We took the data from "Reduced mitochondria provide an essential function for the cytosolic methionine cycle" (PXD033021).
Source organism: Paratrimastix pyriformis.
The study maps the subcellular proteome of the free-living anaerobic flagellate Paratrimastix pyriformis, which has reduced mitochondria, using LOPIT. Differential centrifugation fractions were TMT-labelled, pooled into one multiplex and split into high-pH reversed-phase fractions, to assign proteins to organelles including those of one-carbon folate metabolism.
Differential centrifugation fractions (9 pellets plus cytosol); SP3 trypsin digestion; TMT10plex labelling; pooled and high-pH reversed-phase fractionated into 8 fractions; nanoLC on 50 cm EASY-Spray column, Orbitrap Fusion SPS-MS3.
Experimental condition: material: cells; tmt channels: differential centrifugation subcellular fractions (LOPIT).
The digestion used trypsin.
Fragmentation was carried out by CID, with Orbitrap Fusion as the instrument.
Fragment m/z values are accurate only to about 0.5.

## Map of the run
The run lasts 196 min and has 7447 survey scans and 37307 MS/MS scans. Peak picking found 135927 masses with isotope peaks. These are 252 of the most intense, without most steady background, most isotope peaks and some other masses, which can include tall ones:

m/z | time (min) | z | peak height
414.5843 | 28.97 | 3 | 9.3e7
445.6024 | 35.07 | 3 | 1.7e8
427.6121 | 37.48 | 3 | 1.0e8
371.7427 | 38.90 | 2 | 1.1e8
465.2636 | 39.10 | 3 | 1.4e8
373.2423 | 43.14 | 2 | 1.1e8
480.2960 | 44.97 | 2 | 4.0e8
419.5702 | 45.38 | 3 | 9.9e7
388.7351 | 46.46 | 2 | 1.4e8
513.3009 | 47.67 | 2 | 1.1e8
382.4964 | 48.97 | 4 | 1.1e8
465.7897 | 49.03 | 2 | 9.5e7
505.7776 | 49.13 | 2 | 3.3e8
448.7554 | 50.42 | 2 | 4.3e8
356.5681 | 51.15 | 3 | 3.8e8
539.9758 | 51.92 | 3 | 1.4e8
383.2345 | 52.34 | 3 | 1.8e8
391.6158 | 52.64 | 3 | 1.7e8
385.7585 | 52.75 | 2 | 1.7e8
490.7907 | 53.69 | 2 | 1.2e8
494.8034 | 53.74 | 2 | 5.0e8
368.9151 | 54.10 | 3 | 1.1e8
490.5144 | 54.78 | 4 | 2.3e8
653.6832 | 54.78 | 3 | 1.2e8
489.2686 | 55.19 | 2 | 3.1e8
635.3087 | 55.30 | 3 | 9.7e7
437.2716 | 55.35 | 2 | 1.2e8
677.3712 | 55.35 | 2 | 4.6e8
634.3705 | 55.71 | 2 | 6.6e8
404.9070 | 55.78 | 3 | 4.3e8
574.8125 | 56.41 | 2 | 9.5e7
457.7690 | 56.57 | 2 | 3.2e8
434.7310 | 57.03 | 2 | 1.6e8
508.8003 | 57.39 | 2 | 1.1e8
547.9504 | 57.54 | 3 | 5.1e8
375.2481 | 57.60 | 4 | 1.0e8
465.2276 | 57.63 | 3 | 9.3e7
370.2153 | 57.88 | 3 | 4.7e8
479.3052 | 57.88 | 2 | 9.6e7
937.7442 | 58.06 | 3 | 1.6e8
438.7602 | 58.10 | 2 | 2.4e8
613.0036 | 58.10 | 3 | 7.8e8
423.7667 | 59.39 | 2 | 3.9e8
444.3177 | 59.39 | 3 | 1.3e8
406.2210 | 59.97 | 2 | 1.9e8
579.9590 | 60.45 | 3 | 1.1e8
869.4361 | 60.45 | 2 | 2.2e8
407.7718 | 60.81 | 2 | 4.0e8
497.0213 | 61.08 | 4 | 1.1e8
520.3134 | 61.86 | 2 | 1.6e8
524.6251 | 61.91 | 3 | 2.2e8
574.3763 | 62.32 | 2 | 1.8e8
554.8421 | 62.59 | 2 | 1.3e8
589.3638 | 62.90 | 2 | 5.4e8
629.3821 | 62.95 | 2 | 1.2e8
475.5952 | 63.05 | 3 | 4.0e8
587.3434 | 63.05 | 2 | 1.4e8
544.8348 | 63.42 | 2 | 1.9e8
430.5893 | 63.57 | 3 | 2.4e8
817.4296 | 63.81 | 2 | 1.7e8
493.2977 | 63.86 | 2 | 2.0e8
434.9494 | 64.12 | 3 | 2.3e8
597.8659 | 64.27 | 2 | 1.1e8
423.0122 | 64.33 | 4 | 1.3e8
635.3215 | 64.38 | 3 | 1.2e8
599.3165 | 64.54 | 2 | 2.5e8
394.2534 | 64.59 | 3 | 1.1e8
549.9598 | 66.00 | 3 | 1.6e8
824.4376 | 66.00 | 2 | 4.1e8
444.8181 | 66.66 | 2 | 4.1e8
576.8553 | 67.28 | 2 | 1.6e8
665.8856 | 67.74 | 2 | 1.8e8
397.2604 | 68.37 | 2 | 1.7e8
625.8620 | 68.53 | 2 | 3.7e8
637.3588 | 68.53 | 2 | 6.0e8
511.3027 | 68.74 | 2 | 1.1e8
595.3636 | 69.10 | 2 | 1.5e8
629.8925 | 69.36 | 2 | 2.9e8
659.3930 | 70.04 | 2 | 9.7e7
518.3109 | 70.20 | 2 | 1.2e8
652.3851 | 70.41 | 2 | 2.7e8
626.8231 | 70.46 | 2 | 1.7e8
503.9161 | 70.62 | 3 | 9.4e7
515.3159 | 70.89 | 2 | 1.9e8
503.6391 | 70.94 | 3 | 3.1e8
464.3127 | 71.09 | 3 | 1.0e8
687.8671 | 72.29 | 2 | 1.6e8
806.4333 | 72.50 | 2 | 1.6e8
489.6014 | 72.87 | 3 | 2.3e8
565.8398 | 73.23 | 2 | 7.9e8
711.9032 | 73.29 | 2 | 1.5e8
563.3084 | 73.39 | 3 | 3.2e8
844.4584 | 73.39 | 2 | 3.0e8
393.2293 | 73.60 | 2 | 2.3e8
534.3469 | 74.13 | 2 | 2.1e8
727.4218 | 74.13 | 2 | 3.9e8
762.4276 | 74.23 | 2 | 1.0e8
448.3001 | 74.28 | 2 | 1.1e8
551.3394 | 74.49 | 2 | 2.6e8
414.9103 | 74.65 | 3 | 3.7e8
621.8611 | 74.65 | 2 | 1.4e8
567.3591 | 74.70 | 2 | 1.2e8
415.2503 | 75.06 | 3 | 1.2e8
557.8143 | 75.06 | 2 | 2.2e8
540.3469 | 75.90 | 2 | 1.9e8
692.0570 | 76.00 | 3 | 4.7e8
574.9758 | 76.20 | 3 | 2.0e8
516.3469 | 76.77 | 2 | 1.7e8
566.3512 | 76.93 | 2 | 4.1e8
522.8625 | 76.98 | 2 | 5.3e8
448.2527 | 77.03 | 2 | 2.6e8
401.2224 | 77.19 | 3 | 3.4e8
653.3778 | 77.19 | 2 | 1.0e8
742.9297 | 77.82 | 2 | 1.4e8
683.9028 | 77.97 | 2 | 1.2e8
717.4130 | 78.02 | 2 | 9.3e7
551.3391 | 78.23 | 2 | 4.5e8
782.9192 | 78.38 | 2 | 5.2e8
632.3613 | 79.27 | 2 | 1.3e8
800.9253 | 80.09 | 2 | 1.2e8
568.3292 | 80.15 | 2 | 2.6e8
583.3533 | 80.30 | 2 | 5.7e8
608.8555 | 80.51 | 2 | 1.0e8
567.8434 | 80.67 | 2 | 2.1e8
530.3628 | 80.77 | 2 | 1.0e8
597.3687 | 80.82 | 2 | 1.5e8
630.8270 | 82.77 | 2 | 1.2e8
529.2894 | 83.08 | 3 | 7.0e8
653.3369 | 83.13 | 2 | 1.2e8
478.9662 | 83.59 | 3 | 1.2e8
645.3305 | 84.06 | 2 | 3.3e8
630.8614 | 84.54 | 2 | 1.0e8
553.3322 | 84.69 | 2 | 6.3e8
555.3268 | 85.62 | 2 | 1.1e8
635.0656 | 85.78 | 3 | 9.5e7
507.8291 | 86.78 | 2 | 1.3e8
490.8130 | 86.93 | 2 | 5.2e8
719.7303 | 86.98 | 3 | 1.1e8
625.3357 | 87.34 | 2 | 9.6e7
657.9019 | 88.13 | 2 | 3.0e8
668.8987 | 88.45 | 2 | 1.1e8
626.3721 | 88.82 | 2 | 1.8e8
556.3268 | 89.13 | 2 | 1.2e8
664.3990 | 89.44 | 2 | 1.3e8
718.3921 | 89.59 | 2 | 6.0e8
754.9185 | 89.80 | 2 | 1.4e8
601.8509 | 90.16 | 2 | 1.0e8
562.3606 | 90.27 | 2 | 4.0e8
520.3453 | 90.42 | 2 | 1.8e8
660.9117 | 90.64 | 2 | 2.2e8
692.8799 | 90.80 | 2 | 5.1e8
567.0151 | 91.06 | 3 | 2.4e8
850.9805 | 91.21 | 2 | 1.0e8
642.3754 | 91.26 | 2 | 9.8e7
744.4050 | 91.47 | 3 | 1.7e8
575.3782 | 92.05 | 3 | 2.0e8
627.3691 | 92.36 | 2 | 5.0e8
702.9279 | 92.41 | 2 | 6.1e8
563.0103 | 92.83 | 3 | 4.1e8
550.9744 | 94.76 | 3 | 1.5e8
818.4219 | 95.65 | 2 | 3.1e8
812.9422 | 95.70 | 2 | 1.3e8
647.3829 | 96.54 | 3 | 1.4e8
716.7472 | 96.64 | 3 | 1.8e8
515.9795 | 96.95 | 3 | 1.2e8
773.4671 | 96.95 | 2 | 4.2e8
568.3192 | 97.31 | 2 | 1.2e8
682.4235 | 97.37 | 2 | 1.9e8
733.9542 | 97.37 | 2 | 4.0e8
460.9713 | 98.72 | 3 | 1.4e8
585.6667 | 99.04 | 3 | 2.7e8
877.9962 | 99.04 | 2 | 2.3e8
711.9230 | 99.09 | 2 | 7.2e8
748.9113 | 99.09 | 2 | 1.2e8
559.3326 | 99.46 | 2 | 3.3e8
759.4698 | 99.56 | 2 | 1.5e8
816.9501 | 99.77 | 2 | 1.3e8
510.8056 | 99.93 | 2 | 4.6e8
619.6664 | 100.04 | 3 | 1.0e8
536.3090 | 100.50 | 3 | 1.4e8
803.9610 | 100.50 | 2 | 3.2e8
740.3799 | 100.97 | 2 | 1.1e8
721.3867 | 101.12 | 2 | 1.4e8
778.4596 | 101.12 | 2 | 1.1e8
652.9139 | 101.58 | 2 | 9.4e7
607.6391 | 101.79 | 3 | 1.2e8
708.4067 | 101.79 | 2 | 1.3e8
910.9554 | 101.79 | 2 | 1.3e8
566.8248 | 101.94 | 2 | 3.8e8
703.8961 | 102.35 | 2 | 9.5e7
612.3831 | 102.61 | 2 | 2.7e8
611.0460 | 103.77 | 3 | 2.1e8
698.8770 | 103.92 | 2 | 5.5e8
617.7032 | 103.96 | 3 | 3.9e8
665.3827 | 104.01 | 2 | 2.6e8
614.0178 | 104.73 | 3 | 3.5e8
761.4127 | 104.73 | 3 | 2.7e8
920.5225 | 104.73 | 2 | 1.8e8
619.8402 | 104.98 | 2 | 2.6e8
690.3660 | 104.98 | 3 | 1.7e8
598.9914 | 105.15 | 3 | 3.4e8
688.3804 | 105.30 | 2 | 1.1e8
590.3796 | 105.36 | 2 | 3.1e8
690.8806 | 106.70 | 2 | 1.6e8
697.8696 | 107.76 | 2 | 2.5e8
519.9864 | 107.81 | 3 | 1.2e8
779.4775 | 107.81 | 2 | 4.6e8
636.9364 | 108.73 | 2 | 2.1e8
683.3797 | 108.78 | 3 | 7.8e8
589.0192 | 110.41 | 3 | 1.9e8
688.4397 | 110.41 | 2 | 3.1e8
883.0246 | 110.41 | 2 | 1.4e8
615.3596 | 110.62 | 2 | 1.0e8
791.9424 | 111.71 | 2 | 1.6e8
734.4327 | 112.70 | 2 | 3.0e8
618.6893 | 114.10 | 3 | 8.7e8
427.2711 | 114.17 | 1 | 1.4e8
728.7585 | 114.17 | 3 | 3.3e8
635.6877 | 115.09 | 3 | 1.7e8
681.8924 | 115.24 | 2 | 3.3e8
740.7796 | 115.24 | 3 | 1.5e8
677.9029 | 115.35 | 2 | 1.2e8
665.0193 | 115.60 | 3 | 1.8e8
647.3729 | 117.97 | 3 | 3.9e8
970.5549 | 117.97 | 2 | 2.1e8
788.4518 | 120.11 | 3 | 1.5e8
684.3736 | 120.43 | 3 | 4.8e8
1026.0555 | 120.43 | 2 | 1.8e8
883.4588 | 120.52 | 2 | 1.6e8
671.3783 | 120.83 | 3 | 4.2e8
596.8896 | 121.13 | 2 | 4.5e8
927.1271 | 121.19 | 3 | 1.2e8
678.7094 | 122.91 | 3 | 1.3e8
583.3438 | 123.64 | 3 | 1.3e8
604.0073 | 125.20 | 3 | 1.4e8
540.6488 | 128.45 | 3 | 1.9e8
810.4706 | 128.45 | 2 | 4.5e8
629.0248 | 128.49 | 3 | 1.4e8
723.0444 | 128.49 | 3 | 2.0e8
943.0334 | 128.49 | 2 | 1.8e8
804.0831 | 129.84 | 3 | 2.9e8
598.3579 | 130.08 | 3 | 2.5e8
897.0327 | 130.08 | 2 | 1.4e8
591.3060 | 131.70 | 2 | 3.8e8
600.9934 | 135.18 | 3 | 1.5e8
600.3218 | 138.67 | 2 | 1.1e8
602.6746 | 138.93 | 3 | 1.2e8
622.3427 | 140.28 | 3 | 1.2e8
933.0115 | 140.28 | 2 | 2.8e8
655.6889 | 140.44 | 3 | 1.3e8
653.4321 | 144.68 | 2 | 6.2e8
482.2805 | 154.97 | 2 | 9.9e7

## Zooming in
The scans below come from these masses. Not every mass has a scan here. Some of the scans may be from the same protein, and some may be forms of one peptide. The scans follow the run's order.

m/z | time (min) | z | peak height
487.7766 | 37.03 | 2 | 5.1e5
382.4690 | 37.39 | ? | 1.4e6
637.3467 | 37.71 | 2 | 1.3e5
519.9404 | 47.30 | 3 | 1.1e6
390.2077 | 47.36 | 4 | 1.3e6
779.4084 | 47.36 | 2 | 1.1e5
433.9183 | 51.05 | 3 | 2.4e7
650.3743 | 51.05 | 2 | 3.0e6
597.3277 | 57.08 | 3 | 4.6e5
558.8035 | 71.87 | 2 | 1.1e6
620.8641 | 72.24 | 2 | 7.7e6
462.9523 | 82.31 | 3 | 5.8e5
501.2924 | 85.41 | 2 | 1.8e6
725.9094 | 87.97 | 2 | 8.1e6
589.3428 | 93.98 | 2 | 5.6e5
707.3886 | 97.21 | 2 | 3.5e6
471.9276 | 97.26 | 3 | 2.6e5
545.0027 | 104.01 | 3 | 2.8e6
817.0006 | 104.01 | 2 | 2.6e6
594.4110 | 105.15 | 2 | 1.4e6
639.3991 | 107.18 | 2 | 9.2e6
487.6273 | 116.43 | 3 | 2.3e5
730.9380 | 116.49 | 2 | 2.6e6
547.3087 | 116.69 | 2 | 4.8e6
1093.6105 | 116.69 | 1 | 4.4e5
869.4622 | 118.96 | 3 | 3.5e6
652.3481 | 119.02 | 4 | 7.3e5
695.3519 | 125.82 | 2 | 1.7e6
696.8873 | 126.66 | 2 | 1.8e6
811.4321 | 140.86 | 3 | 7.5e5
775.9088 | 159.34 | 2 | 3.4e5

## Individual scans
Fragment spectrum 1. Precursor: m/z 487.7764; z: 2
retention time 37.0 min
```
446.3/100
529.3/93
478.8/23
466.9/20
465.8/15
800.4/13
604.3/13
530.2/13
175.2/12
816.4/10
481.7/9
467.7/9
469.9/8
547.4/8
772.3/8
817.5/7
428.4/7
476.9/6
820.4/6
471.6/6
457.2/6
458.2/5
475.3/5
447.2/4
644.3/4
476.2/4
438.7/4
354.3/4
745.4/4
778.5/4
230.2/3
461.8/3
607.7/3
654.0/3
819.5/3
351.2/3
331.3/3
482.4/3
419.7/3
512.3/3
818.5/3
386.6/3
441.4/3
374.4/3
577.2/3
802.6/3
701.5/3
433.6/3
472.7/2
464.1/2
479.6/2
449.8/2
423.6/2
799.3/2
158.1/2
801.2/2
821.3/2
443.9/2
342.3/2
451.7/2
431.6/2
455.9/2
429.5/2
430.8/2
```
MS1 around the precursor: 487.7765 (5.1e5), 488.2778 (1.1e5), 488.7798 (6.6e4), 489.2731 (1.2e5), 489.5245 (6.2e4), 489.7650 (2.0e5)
Ranking:
- [TMT6plex]-TDTGPVR (prob. 99%)
From: Uncharacterized protein (PAPYR_8391, A0ABQ8UEX9)
Identified fragments:
175.2,y_1
331.3,b_1
446.3,b_2
447.2,b_2 M+1
478.8,p-H2O^2
512.3,y_5-NH3
529.3,y_5
530.2,y_5 M+1
547.4,b_3
604.3,b_4
644.3,y_6
701.5,b_5
800.4,b_6

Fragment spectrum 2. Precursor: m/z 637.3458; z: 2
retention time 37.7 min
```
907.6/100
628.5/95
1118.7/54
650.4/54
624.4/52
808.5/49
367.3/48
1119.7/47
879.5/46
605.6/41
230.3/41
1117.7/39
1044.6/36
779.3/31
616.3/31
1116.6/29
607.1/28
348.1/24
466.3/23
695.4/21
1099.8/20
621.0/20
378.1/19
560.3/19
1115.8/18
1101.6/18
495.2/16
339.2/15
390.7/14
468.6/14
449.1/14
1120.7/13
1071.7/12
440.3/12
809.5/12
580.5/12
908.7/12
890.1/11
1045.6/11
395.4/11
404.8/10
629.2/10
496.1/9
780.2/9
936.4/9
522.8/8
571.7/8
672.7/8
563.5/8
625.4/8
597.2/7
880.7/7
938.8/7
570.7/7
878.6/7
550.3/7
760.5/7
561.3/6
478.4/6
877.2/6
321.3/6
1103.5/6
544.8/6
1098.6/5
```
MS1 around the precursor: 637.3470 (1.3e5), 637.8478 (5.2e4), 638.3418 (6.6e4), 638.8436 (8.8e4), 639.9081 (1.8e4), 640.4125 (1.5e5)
Ranking:
- [TMT6plex]-HQEAIAGYR (prob. 99%)
From: protein O-GlcNAc transferase (PAPYR_5414, A0ABQ8UQ94)
Identified fragments:
321.3,y_2-NH3
339.2,a_1
367.3,b_1
378.1,y_3-NH3
404.8,b_5^2
440.3,b_6^2
466.3,y_4
478.4,b_2-NH3
495.2,b_2
550.3,b_8^2
624.4,b_3
625.4,b_3 M+1
628.5,p-H2O^2
650.4,y_6
695.4,b_4
779.3,y_7
780.2,y_7 M+1
808.5,b_5
809.5,b_5 M+1
879.5,b_6
880.7,b_6 M+1
907.6,y_8
908.7,y_8 M+1
936.4,b_7

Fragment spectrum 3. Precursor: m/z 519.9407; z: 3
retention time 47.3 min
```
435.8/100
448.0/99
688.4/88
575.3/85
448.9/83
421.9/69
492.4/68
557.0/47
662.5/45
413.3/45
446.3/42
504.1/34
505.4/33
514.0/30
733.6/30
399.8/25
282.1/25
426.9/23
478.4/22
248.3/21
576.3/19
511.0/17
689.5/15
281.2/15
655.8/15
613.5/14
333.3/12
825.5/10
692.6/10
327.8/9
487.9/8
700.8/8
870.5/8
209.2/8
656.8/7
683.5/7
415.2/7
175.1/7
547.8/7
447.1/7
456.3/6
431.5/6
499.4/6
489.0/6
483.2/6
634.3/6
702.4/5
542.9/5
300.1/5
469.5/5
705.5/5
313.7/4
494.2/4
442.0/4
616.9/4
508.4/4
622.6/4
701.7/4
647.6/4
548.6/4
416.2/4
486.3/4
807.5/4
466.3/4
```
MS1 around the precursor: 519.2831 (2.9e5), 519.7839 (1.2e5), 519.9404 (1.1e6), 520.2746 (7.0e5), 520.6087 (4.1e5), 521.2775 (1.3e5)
Ranking:
- [TMT6plex]-TDSEAHLELSAR (prob. 99%)
From: 40S ribosomal protein S9-2 (PAPYR_5108, A0ABQ8UIJ8)
Identified fragments:
175.1,y_1
333.3,y_3
413.3,y_7^2
426.9,b_6-H2O^2
435.8,b_6^2
446.3,y_4 or b_2
492.4,b_7^2
505.4,a_3
514.0,p-H2O^3
557.0,y_10^2 or b_8^2
575.3,y_5
576.3,y_5 M+1
613.5,b_9^2
662.5,b_4
688.4,y_6
689.5,y_6 M+1
692.6,b_11^2
807.5,y_7-H2O
825.5,y_7
870.5,b_6

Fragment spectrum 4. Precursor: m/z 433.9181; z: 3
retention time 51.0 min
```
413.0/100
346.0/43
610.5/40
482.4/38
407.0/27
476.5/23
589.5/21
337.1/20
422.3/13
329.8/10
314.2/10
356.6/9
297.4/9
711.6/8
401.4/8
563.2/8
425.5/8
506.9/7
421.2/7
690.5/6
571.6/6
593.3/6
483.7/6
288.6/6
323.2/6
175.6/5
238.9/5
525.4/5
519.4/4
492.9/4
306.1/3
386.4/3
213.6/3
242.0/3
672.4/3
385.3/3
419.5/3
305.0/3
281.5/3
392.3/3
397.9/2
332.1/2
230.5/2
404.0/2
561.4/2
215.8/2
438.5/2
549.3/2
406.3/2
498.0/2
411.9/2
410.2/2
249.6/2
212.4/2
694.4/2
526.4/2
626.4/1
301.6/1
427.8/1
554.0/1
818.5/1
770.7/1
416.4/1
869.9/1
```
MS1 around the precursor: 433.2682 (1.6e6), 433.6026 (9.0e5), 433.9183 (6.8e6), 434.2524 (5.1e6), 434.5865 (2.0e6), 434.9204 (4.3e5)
Ranking:
- [TMT6plex]-VM[Oxidation]ITQGHIR (prob. 99%)
From: 40S ribosomal protein S9-2 (PAPYR_5108, A0ABQ8UIJ8)
Identified fragments:
242.0,y_4^2
306.1,y_5^2
337.1,b_4-H2O^2
346.0,b_4^2
356.6,y_6^2
413.0,y_7^2
425.5,y_3
476.5,b_2
482.4,y_4
506.9,b_7^2
589.5,b_3
610.5,y_5
690.5,b_4
711.6,y_6

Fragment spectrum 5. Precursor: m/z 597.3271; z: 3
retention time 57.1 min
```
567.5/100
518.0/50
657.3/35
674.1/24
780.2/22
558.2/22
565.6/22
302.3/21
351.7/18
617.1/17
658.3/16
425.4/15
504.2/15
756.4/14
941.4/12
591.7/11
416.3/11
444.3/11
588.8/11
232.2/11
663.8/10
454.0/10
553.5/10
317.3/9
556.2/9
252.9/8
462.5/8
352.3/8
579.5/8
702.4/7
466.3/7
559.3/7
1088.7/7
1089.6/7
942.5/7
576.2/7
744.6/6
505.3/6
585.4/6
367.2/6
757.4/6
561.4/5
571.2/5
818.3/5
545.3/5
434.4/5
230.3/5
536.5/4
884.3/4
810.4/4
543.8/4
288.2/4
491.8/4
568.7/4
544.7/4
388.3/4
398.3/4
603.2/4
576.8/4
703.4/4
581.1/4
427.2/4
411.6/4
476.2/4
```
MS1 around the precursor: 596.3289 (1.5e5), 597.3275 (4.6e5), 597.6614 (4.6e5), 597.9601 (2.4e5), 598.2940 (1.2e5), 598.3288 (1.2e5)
Ranking:
- [TMT6plex]-HHVVFGQVVNPDGR (prob. 99%)
From: Peptidyl-prolyl cis-trans isomerase H (PAPYR_7000, A0ABQ8UFH8)
Identified fragments:
232.2,y_2
252.9,b_2^2
302.3,b_3^2
351.7,b_4^2
367.2,b_1
425.4,b_5^2
427.2,y_4-NH3
444.3,y_4
454.0,b_6^2
504.2,b_2
505.3,b_2 M+1
518.0,b_7^2
558.2,y_5
559.3,y_5 M+1
567.5,b_8^2
591.7,p-H2O^3
617.1,b_9^2
657.3,y_6
658.3,y_6 M+1
674.1,b_10^2
702.4,b_4
756.4,y_7
757.4,y_7 M+1
780.2,b_12^2
941.4,y_9
942.5,y_9 M+1

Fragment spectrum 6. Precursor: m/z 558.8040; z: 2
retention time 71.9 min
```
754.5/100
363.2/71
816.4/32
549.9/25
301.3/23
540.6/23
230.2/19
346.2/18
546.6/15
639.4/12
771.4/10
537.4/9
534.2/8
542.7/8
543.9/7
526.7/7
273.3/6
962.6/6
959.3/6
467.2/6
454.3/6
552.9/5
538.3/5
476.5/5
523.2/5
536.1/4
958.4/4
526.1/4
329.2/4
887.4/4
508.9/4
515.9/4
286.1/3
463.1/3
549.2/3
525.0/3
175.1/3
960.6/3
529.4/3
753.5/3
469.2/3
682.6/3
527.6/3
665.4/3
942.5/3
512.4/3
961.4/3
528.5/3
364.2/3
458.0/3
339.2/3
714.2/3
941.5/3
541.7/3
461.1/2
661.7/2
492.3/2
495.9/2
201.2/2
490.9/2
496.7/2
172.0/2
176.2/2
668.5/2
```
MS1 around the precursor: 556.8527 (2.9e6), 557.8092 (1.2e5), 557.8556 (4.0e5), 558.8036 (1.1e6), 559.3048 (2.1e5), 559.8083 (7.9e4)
Ranking: not identified

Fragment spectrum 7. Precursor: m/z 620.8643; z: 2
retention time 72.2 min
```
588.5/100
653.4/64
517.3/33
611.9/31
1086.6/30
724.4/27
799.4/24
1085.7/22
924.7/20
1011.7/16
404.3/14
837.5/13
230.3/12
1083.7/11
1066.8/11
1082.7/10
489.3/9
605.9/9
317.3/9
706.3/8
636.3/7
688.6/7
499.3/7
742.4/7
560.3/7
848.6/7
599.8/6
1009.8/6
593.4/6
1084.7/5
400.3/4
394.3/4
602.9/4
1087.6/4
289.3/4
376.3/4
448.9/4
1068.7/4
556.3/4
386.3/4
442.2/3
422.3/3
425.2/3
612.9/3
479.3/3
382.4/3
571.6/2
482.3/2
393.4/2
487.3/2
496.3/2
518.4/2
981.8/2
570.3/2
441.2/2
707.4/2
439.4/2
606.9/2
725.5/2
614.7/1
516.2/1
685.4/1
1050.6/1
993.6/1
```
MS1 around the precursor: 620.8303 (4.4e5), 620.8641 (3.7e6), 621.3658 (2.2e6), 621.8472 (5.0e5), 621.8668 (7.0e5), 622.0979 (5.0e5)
Ranking:
- [TMT6plex]-SSLAPGGPLGR (prob. 99%)
From: 40S ribosomal protein S9-2 (PAPYR_5108, A0ABQ8UIJ8)
Identified fragments:
289.3,a_1
317.3,b_1
376.3,a_2
386.3,b_2-H2O
404.3,b_2
425.2,y_4-NH3
442.2,y_4
482.3,y_5-NH3
489.3,a_3
517.3,b_3
518.4,b_3 M+1
556.3,y_6
560.3,a_4
588.5,b_4
611.9,p-H2O^2
636.3,y_7-NH3
653.4,y_7
724.4,y_8
742.4,b_6
799.4,b_7
837.5,y_9
924.7,y_10
1009.8,b_9
1066.8,b_10

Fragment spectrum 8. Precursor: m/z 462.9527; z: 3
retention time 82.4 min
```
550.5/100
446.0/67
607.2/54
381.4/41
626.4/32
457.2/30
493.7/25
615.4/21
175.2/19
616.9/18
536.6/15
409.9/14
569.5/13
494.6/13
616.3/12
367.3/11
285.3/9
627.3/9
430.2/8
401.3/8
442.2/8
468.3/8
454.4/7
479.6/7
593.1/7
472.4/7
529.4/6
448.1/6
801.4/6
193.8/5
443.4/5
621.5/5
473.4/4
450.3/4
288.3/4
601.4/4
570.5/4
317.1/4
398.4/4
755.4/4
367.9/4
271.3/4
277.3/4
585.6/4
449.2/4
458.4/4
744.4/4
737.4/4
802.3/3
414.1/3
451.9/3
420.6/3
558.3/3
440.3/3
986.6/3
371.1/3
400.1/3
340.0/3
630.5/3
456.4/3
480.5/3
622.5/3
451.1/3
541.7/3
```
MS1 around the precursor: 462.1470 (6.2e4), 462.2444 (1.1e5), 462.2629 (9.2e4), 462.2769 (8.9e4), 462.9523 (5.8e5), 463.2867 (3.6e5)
Ranking:
- [TMT6plex]-RVFEGPALLR (prob. 99%)
From: 40S ribosomal protein S9-2 (PAPYR_5108, A0ABQ8UIJ8)
Identified fragments:
175.2,y_1
271.3,y_2-NH3
285.3,y_5^2
288.3,y_2
381.4,b_4^2
401.3,y_3
409.9,b_5^2
451.9,y_8^2
454.4,y_4-H2O
457.2,p-H2O^3
472.4,y_4
493.7,b_7^2
550.5,b_8^2
569.5,y_5
570.5,y_5 M+1
607.2,b_9^2
615.4,b_3-NH3
626.4,y_6
627.3,y_6 M+1
755.4,y_7
986.6,b_7

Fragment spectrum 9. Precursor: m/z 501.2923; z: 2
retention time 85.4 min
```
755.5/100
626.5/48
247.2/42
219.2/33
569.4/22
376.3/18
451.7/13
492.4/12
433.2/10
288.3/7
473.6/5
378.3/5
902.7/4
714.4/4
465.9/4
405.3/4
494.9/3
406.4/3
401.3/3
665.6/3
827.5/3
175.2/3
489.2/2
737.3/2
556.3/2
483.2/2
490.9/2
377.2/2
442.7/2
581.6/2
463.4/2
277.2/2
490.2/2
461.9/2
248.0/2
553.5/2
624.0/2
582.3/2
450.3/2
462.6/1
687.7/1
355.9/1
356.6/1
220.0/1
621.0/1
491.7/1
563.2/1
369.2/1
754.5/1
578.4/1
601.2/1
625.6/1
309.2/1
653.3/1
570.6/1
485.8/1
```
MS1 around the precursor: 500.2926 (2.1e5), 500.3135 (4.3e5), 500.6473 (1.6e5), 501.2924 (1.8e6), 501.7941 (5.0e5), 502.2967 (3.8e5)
Relative to scan 8, the neutral mass is about 385.27 Da lighter. Recurring here: scan 8's y_1, y_2, y_3, y_5, y_6, y_7 and y_8^2.
Ranking:
- VFEGPALLR (prob. 99%)
From: 40S ribosomal protein S9-2 (PAPYR_5108, A0ABQ8UIJ8)
Identified fragments:
175.2,y_1
219.2,a_2
247.2,b_2
288.3,y_2
376.3,b_3
377.2,b_3 M+1
378.3,y_7^2
401.3,y_3
405.3,a_4
433.2,b_4
451.7,y_8^2
492.4,p-H2O^2
569.4,y_5
570.6,y_5 M+1
626.5,y_6
714.4,b_7
755.5,y_7
827.5,b_8
902.7,y_8

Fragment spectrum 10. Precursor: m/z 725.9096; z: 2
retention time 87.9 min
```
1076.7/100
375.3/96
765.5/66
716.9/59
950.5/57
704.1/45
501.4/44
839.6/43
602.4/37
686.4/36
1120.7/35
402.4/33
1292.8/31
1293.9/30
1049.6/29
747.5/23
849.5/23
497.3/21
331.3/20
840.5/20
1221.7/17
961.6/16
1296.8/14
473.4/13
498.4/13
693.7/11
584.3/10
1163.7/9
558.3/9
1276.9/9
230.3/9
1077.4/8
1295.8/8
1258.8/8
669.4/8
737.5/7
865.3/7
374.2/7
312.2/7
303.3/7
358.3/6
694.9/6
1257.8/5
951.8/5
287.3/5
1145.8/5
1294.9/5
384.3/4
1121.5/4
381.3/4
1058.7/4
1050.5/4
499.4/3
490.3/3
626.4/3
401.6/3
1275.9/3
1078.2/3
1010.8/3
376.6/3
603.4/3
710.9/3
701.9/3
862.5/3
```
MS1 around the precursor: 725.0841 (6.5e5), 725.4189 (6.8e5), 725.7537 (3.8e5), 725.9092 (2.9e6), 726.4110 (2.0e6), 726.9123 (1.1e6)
Ranking:
- [TMT6plex]-TAVTYPVDSLR (prob. 99%)
From: Uncharacterized protein (PAPYR_8391, A0ABQ8UEX9)
Identified fragments:
303.3,a_1
331.3,b_1
358.3,y_3-NH3
374.2,a_2
375.3,y_3
384.3,b_2-H2O
402.4,b_2
473.4,a_3
490.3,y_4
501.4,b_3
584.3,b_4-H2O
602.4,b_4
603.4,b_4 M+1
669.4,y_6-NH3
686.4,y_6
716.9,p-H2O^2
737.5,a_5
747.5,b_5-H2O
765.5,b_5
849.5,y_7
862.5,b_6
950.5,y_8
961.6,b_7
1049.6,y_9
1050.5,y_9 M+1
1058.7,b_8-H2O
1076.7,b_8
1120.7,y_10
1121.5,y_10 M+1
1145.8,b_9-H2O
1163.7,b_9
1258.8,b_10-H2O
1276.9,b_10

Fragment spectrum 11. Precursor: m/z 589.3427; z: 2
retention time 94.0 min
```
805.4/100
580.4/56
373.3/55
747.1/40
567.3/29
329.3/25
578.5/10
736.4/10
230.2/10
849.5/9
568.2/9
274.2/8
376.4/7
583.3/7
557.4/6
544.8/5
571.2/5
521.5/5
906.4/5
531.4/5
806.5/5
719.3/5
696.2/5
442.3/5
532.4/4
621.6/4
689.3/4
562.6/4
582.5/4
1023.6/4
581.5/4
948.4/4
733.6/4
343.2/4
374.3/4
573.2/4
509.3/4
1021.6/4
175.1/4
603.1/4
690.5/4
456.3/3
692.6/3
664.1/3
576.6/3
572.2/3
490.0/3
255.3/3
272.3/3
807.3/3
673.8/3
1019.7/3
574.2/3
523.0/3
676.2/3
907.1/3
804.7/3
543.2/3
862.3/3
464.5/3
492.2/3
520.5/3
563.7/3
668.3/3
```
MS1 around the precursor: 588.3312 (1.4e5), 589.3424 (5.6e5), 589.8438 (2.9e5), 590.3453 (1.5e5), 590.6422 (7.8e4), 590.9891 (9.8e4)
Ranking:
- [TMT6plex]-VLTFDTPR (prob. 90%)
From: PPM-type phosphatase domain-containing protein (PAPYR_3625, A0ABQ8URT0)
Identified fragments:
175.1,y_1
272.3,y_2
329.3,b_1
373.3,y_3
374.3,y_3 M+1
442.3,b_2
580.4,p-H2O^2
719.3,y_6-NH3
736.4,y_6
805.4,b_5
806.5,b_5 M+1
849.5,y_7

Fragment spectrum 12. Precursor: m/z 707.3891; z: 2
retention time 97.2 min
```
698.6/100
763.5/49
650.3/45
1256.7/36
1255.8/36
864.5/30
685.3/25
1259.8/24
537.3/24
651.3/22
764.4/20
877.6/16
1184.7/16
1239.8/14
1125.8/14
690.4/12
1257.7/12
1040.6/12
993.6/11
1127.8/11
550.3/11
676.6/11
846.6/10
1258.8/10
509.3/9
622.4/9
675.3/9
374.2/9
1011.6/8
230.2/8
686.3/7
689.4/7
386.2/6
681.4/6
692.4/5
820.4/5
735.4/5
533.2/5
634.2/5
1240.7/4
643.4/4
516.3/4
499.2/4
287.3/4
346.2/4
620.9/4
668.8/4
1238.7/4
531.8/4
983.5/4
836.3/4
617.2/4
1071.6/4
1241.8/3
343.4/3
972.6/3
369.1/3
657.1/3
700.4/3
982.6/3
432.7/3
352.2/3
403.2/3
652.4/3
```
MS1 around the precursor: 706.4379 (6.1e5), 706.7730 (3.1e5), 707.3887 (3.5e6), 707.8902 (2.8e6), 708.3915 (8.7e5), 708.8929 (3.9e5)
Ranking:
- [TMT6plex]-GSYLLTFNNR (prob. 99%)
From: Uncharacterized protein (PAPYR_8391, A0ABQ8UEX9)
Identified fragments:
287.3,b_1
346.2,a_2
374.2,b_2
386.2,y_3-NH3
403.2,y_3
509.3,a_3
533.2,y_4-NH3
537.3,b_3
550.3,y_4
622.4,a_4
650.3,b_4
651.3,y_5
652.4,y_5 M+1
698.6,p-H2O^2
763.5,b_5
764.4,y_6
846.6,b_6-H2O
864.5,b_6
877.6,y_7
993.6,b_7-H2O
1011.6,b_7
1040.6,y_8
1125.8,b_8
1127.8,y_9
1239.8,b_9
1240.7,b_9 M+1

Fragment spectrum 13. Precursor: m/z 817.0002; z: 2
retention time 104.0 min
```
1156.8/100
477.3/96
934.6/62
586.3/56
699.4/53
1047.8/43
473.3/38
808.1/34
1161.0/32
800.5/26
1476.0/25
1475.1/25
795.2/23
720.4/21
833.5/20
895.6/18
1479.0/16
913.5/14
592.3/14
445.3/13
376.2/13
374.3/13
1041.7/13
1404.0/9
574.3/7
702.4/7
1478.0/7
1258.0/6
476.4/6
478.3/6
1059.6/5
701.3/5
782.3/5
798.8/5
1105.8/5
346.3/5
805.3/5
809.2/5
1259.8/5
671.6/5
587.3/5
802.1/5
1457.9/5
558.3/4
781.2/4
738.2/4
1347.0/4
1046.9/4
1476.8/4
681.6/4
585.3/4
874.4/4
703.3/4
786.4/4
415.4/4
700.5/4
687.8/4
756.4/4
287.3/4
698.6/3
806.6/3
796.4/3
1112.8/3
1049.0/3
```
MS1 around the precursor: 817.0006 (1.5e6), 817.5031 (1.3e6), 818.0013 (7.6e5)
Ranking:
- [TMT6plex]-GSVIITLQDTK[TMT6plex] (prob. 99%)
From: Uncharacterized protein (PAPYR_8391, A0ABQ8UEX9)
Identified fragments:
287.3,b_1
346.3,a_2
374.3,b_2
376.2,y_1
445.3,a_3
473.3,b_3
477.3,y_2
478.3,y_2 M+1
558.3,a_4
574.3,y_3-H2O
586.3,b_4
587.3,b_4 M+1
592.3,y_3
681.6,b_5-H2O
699.4,b_5
700.5,b_5 M+1
702.4,y_4-H2O
720.4,y_4
800.5,b_6
808.1,p-H2O^2
833.5,y_5
895.6,b_7-H2O
913.5,b_7
934.6,y_6
1041.7,b_8
1047.8,y_7
1049.0,y_7 M+1
1156.8,b_9
1161.0,y_8
1259.8,y_9

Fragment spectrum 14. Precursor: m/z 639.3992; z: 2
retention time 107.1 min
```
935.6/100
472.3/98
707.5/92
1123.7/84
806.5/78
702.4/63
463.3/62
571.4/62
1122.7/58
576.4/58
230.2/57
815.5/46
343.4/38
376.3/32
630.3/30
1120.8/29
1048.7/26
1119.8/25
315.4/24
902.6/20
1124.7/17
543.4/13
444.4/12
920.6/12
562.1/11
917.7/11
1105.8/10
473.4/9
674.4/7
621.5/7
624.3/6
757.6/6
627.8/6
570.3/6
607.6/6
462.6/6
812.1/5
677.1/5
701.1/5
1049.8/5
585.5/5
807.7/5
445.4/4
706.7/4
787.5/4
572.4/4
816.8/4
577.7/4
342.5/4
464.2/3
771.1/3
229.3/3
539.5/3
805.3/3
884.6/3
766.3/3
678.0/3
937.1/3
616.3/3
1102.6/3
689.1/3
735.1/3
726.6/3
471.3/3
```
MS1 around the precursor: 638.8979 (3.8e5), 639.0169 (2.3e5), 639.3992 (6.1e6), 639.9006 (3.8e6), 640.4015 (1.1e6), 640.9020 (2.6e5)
Ranking:
- [TMT6plex]-IEVMLSK[TMT6plex] (prob. 99%)
From: 40S ribosomal protein S9-2 (PAPYR_5108, A0ABQ8UIJ8)
Identified fragments:
315.4,a_1
343.4,b_1
376.3,y_1
444.4,a_2
463.3,y_2
464.2,y_2 M+1
472.3,b_2
473.4,b_2 M+1
543.4,a_3
571.4,b_3
572.4,b_3 M+1
576.4,y_3
630.3,p-H2O^2
674.4,a_4
702.4,b_4
707.5,y_4
787.5,a_5
806.5,y_5
815.5,b_5
884.6,b_6-H2O
902.6,b_6
917.7,y_6-H2O
935.6,y_6

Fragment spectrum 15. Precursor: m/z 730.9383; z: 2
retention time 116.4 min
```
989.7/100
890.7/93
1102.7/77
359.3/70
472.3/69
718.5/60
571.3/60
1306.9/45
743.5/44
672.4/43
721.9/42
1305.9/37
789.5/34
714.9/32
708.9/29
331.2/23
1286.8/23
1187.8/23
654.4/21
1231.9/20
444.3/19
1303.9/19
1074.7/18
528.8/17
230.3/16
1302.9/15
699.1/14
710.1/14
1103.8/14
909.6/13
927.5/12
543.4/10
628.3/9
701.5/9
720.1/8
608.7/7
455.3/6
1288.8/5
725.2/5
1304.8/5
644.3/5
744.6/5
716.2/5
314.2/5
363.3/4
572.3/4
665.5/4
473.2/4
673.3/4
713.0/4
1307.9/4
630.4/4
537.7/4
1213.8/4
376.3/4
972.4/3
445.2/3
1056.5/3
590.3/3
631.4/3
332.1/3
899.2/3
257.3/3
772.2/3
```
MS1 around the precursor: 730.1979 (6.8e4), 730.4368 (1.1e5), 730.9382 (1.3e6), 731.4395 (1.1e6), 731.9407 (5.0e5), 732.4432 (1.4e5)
Ranking:
- [TMT6plex]-Q[Deamidated]IVTAPSFLVR (prob. 99%)
From: 40S ribosomal protein S9-2 (PAPYR_5108, A0ABQ8UIJ8)
Identified fragments:
257.3,y_2-NH3
331.2,a_1
359.3,b_1
444.3,a_2
455.3,b_2-NH3
472.3,b_2
473.2,b_2 M+1
543.4,a_3
571.3,b_3
572.3,b_3 M+1
654.4,b_4-H2O
672.4,b_4
673.3,b_4 M+1
701.5,y_6-NH3
718.5,y_6
721.9,p-H2O^2
743.5,b_5
744.6,b_5 M+1
789.5,y_7
890.7,y_8
909.6,b_7-H2O
927.5,b_7
989.7,y_9
1056.5,b_8-H2O
1074.7,b_8
1102.7,y_10
1103.8,y_10 M+1
1187.8,b_9
1286.8,b_10

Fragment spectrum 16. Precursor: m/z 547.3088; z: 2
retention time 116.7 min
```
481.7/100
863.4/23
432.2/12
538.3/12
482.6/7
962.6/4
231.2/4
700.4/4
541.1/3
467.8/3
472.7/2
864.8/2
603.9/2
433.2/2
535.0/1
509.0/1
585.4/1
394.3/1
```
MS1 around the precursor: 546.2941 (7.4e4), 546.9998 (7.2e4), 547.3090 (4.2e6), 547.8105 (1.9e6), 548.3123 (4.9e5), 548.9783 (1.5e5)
Ranking:
- [TMT6plex]-QNLDYVL (prob. 99%)
From: 40S ribosomal protein S9-2 (PAPYR_5108, A0ABQ8UIJ8)
Identified fragments:
231.2,y_2
394.3,y_3
538.3,p-H2O^2
585.4,b_3
700.4,b_4
863.4,b_5
962.6,b_6

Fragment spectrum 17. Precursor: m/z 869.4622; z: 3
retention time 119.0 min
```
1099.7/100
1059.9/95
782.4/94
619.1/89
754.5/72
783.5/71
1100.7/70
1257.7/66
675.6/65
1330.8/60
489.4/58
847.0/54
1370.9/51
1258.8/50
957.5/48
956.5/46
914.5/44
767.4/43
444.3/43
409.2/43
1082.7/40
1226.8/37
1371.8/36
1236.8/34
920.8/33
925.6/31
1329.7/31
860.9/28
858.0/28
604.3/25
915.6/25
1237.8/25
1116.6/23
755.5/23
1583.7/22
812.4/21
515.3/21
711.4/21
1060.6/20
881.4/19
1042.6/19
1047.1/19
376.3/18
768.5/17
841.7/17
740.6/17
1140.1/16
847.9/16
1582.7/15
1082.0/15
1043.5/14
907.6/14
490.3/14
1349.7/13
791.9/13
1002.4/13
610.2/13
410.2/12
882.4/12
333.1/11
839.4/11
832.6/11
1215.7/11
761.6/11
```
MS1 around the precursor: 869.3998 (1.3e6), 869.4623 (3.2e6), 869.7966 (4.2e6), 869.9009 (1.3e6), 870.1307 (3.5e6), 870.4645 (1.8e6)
Ranking:
- [TMT6plex]-VDAPVTIC[Carbamidomethyl]GDIHGQFYDLK[TMT6plex] (prob. 99%)
From: Serine/threonine-protein phosphatase (PAPYR_9481, A0ABQ8UBW1)
Identified fragments:
376.3,y_1
444.3,b_2
489.4,y_2
490.3,y_2 M+1
515.3,b_3
604.3,y_3
619.1,y_8^2
675.6,y_9^2
711.4,b_5
754.5,b_12^2
761.6,y_11^2
767.4,y_4
768.5,y_4 M+1
812.4,b_6
832.6,y_12-H2O^2
841.7,y_12^2
847.0,b_14^2
907.6,b_7-H2O
914.5,y_5
915.6,y_5 M+1
920.8,b_15^2
925.6,b_7
1002.4,b_16^2
1042.6,y_6
1043.5,y_6 M+1
1059.9,b_17^2
1082.0,y_17^2
1099.7,y_7
1100.7,y_7 M+1
1236.8,y_8
1237.8,y_8 M+1
1257.7,b_10
1258.8,b_10 M+1
1349.7,y_9
1370.9,b_11
1371.8,b_11 M+1

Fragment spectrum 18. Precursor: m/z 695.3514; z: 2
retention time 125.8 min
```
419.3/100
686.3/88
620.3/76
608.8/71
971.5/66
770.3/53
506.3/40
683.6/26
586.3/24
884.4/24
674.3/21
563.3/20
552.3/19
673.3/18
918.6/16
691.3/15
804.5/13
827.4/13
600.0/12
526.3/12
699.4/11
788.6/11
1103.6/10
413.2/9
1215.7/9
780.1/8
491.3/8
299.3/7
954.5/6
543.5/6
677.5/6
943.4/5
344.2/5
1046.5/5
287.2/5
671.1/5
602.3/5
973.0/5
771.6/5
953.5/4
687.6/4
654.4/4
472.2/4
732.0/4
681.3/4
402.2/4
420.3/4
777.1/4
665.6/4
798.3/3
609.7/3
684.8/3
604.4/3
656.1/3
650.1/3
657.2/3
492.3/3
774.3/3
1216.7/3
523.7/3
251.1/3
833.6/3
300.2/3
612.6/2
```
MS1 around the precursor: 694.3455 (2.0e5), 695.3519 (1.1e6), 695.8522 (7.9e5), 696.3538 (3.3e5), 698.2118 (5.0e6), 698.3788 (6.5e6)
Ranking:
- [Acetyl]-MIGQNIAGGSPFR (prob. 99%)
From: RING finger protein (PAPYR_342, A0ABQ8UX88)
Identified fragments:
287.2,b_2
344.2,b_3
402.2,y_3-NH3
419.3,y_3
420.3,y_3 M+1
472.2,b_4
506.3,y_4
552.3,y_11^2
563.3,y_5
586.3,b_5
600.0,y_12-H2O^2
602.3,y_6-H2O
608.8,y_12^2
620.3,y_6
673.3,y_7-H2O
674.3,y_7-NH3
681.3,b_6-H2O
686.3,p-H2O^2
691.3,y_7
699.4,b_6
770.3,b_7
804.5,y_8
827.4,b_8
884.4,b_9
918.6,y_9
943.4,a_10
953.5,b_10-H2O
954.5,b_10-NH3
971.5,b_10
1046.5,y_10
1103.6,y_11
1215.7,b_12

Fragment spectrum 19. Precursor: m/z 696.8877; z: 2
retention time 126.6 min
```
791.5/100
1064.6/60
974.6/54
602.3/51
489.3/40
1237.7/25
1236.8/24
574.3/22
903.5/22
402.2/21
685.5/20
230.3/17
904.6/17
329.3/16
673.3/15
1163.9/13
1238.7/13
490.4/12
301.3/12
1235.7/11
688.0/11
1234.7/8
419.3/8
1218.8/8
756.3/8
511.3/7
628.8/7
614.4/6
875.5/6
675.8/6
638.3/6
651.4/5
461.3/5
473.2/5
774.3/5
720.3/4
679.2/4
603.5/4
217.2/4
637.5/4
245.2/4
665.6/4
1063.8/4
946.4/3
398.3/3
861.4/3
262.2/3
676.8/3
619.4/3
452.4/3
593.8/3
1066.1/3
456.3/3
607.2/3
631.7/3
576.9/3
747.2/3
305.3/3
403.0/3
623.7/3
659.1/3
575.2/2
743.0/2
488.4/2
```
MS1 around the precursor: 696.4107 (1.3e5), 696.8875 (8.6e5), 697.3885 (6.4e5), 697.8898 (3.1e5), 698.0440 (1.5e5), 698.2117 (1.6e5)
Ranking:
- [TMT6plex]-VC[Carbamidomethyl]IPGFAPFR (prob. 95%)
From: Uncharacterized protein (PAPYR_5159, A0ABQ8UI53)
Identified fragments:
301.3,a_1
305.3,y_2-NH3
329.3,b_1
402.2,y_3-NH3
419.3,y_3
461.3,a_2
489.3,b_2
574.3,a_3
602.3,b_3
603.5,b_3 M+1
619.4,y_5-H2O
637.5,y_5
688.0,p-H2O^2
756.3,b_5
791.5,y_7
903.5,b_6
974.6,b_7
1064.6,y_9
1218.8,b_9

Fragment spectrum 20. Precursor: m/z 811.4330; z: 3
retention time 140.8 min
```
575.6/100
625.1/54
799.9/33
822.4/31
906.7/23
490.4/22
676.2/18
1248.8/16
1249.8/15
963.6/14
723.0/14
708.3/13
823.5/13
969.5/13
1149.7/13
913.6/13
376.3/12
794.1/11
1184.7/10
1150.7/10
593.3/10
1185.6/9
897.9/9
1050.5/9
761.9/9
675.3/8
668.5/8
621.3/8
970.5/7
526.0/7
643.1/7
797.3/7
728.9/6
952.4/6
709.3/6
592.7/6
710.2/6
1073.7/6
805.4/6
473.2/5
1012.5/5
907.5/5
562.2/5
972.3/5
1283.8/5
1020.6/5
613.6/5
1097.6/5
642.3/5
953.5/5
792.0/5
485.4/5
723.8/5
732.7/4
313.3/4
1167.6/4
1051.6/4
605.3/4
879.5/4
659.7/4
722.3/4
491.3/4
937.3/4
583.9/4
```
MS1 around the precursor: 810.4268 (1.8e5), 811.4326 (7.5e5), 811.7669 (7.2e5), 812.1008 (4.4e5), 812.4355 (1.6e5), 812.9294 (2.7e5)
Ranking:
- [TMT6plex]-GAGFLFGGNVVSQFNSMNK[TMT6plex] (prob. 99%)
From: Serine/threonine-protein phosphatase (PAPYR_9481, A0ABQ8UBW1)
Identified fragments:
376.3,y_1
485.4,y_6^2
490.4,y_2
491.3,y_2 M+1
526.0,b_9^2
562.2,b_4
575.6,b_10^2
621.3,y_3
625.1,b_11^2
642.3,y_9^2
668.5,b_12^2
675.3,b_5
708.3,y_4
709.3,y_4 M+1
822.4,y_5 or b_6
906.7,b_16^2
969.5,y_6
970.5,y_6 M+1
1050.5,b_9
1051.6,b_9 M+1
1073.7,y_18^2
1097.6,y_7
1149.7,b_10
1150.7,b_10 M+1
1167.6,y_8-NH3
1184.7,y_8
1185.6,y_8 M+1
1248.8,b_11
1249.8,b_11 M+1
1283.8,y_9

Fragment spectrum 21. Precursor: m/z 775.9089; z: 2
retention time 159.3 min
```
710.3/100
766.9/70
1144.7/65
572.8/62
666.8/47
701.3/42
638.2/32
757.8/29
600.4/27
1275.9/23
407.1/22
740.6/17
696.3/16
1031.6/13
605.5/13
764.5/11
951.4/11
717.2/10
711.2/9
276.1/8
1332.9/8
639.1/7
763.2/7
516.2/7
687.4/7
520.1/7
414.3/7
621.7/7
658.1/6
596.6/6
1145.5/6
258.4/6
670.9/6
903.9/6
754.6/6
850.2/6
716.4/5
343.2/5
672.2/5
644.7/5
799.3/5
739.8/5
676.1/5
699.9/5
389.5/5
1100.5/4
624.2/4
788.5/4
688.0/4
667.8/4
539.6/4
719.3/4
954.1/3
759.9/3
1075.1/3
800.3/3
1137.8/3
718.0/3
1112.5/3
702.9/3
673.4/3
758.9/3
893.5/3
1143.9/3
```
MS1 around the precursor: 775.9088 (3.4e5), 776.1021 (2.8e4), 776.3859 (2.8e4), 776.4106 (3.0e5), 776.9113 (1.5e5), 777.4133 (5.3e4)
Ranking:
- [TMT6plex]-LAWTSDQIMGSL (prob. 99%)
From: Uncharacterized protein (PAPYR_8391, A0ABQ8UEX9)
Identified fragments:
276.1,y_3
343.2,b_1
407.1,y_4
414.3,b_2
600.4,b_3
701.3,b_4
766.9,p-H2O^2
788.5,b_5
951.4,y_9
1031.6,b_7
1144.7,b_8
1275.9,b_9

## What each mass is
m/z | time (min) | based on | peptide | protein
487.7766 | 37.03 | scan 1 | [TMT6plex]-TDTGPVR | Uncharacterized protein (A0ABQ8UEX9)
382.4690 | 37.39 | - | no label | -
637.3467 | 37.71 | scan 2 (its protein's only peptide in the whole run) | [TMT6plex]-HQEAIAGYR | protein O-GlcNAc transferase (A0ABQ8UQ94) (rests on one peptide)
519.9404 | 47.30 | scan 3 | [TMT6plex]-TDSEAHLELSAR | 40S ribosomal protein S9-2 (A0ABQ8UIJ8)
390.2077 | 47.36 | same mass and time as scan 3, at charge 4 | [TMT6plex]-TDSEAHLELSAR | 40S ribosomal protein S9-2 (A0ABQ8UIJ8)
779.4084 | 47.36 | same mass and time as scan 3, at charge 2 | [TMT6plex]-TDSEAHLELSAR | 40S ribosomal protein S9-2 (A0ABQ8UIJ8)
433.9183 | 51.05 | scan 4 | [TMT6plex]-VM[Oxidation]ITQGHIR | 40S ribosomal protein S9-2 (A0ABQ8UIJ8)
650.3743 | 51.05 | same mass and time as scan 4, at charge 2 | [TMT6plex]-VM[Oxidation]ITQGHIR | 40S ribosomal protein S9-2 (A0ABQ8UIJ8)
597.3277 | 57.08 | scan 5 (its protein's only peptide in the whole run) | [TMT6plex]-HHVVFGQVVNPDGR | Peptidyl-prolyl cis-trans isomerase H (A0ABQ8UFH8) (rests on one peptide)
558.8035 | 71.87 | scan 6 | no label | -
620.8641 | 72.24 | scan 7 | [TMT6plex]-SSLAPGGPLGR | 40S ribosomal protein S9-2 (A0ABQ8UIJ8)
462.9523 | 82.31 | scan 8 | [TMT6plex]-RVFEGPALLR | 40S ribosomal protein S9-2 (A0ABQ8UIJ8)
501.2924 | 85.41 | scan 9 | VFEGPALLR | 40S ribosomal protein S9-2 (A0ABQ8UIJ8)
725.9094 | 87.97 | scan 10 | [TMT6plex]-TAVTYPVDSLR | Uncharacterized protein (A0ABQ8UEX9)
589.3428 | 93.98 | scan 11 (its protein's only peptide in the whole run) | [TMT6plex]-VLTFDTPR | PPM-type phosphatase domain-containing protein (A0ABQ8URT0) (rests on one peptide)
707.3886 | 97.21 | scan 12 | [TMT6plex]-GSYLLTFNNR | Uncharacterized protein (A0ABQ8UEX9)
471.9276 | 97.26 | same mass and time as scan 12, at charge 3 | [TMT6plex]-GSYLLTFNNR | Uncharacterized protein (A0ABQ8UEX9)
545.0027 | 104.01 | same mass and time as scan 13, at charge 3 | [TMT6plex]-GSVIITLQDTK[TMT6plex] | Uncharacterized protein (A0ABQ8UEX9)
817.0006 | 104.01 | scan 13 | [TMT6plex]-GSVIITLQDTK[TMT6plex] | Uncharacterized protein (A0ABQ8UEX9)
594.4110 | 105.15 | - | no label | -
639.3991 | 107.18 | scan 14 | [TMT6plex]-IEVMLSK[TMT6plex] | 40S ribosomal protein S9-2 (A0ABQ8UIJ8)
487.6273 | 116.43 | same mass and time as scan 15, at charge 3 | [TMT6plex]-Q[Deamidated]IVTAPSFLVR | 40S ribosomal protein S9-2 (A0ABQ8UIJ8)
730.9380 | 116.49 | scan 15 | [TMT6plex]-Q[Deamidated]IVTAPSFLVR | 40S ribosomal protein S9-2 (A0ABQ8UIJ8)
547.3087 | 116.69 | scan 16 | [TMT6plex]-QNLDYVL | 40S ribosomal protein S9-2 (A0ABQ8UIJ8)
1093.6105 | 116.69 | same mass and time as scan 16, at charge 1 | [TMT6plex]-QNLDYVL | 40S ribosomal protein S9-2 (A0ABQ8UIJ8)
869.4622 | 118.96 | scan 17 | [TMT6plex]-VDAPVTIC[Carbamidomethyl]GDIHGQFYDLK[TMT6plex] | Serine/threonine-protein phosphatase (A0ABQ8UBW1)
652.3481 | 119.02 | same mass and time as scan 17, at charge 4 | [TMT6plex]-VDAPVTIC[Carbamidomethyl]GDIHGQFYDLK[TMT6plex] | Serine/threonine-protein phosphatase (A0ABQ8UBW1)
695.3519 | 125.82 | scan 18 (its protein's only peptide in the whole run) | [Acetyl]-MIGQNIAGGSPFR | RING finger protein (A0ABQ8UX88) (rests on one peptide)
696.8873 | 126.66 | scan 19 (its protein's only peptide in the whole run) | [TMT6plex]-VC[Carbamidomethyl]IPGFAPFR | Uncharacterized protein (A0ABQ8UI53) (rests on one peptide)
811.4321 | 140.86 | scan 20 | [TMT6plex]-GAGFLFGGNVVSQFNSMNK[TMT6plex] | Serine/threonine-protein phosphatase (A0ABQ8UBW1)
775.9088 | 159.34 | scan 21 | [TMT6plex]-LAWTSDQIMGSL | Uncharacterized protein (A0ABQ8UEX9)

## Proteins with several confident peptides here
- Scans 1, 10, 12, 13 and 21: 5 peptides of Uncharacterized protein (PAPYR_8391, A0ABQ8UEX9). These scans cover residues 18-28, 154-164, 248-257, 337-343 and 452-463 of its 1061 residues.
- Scans 3, 4, 7, 8, 9, 14, 15 and 16: 8 peptides of 40S ribosomal protein S9-2 (PAPYR_5108, A0ABQ8UIJ8). These scans cover residues 42-48, 66-75, 88-94, 124-132 and 136-169 of its 193 residues.
- Scans 17 and 20: 2 peptides of Serine/threonine-protein phosphatase (PAPYR_9481, A0ABQ8UBW1). These scans cover residues 50-68 and 217-235 of its 312 residues.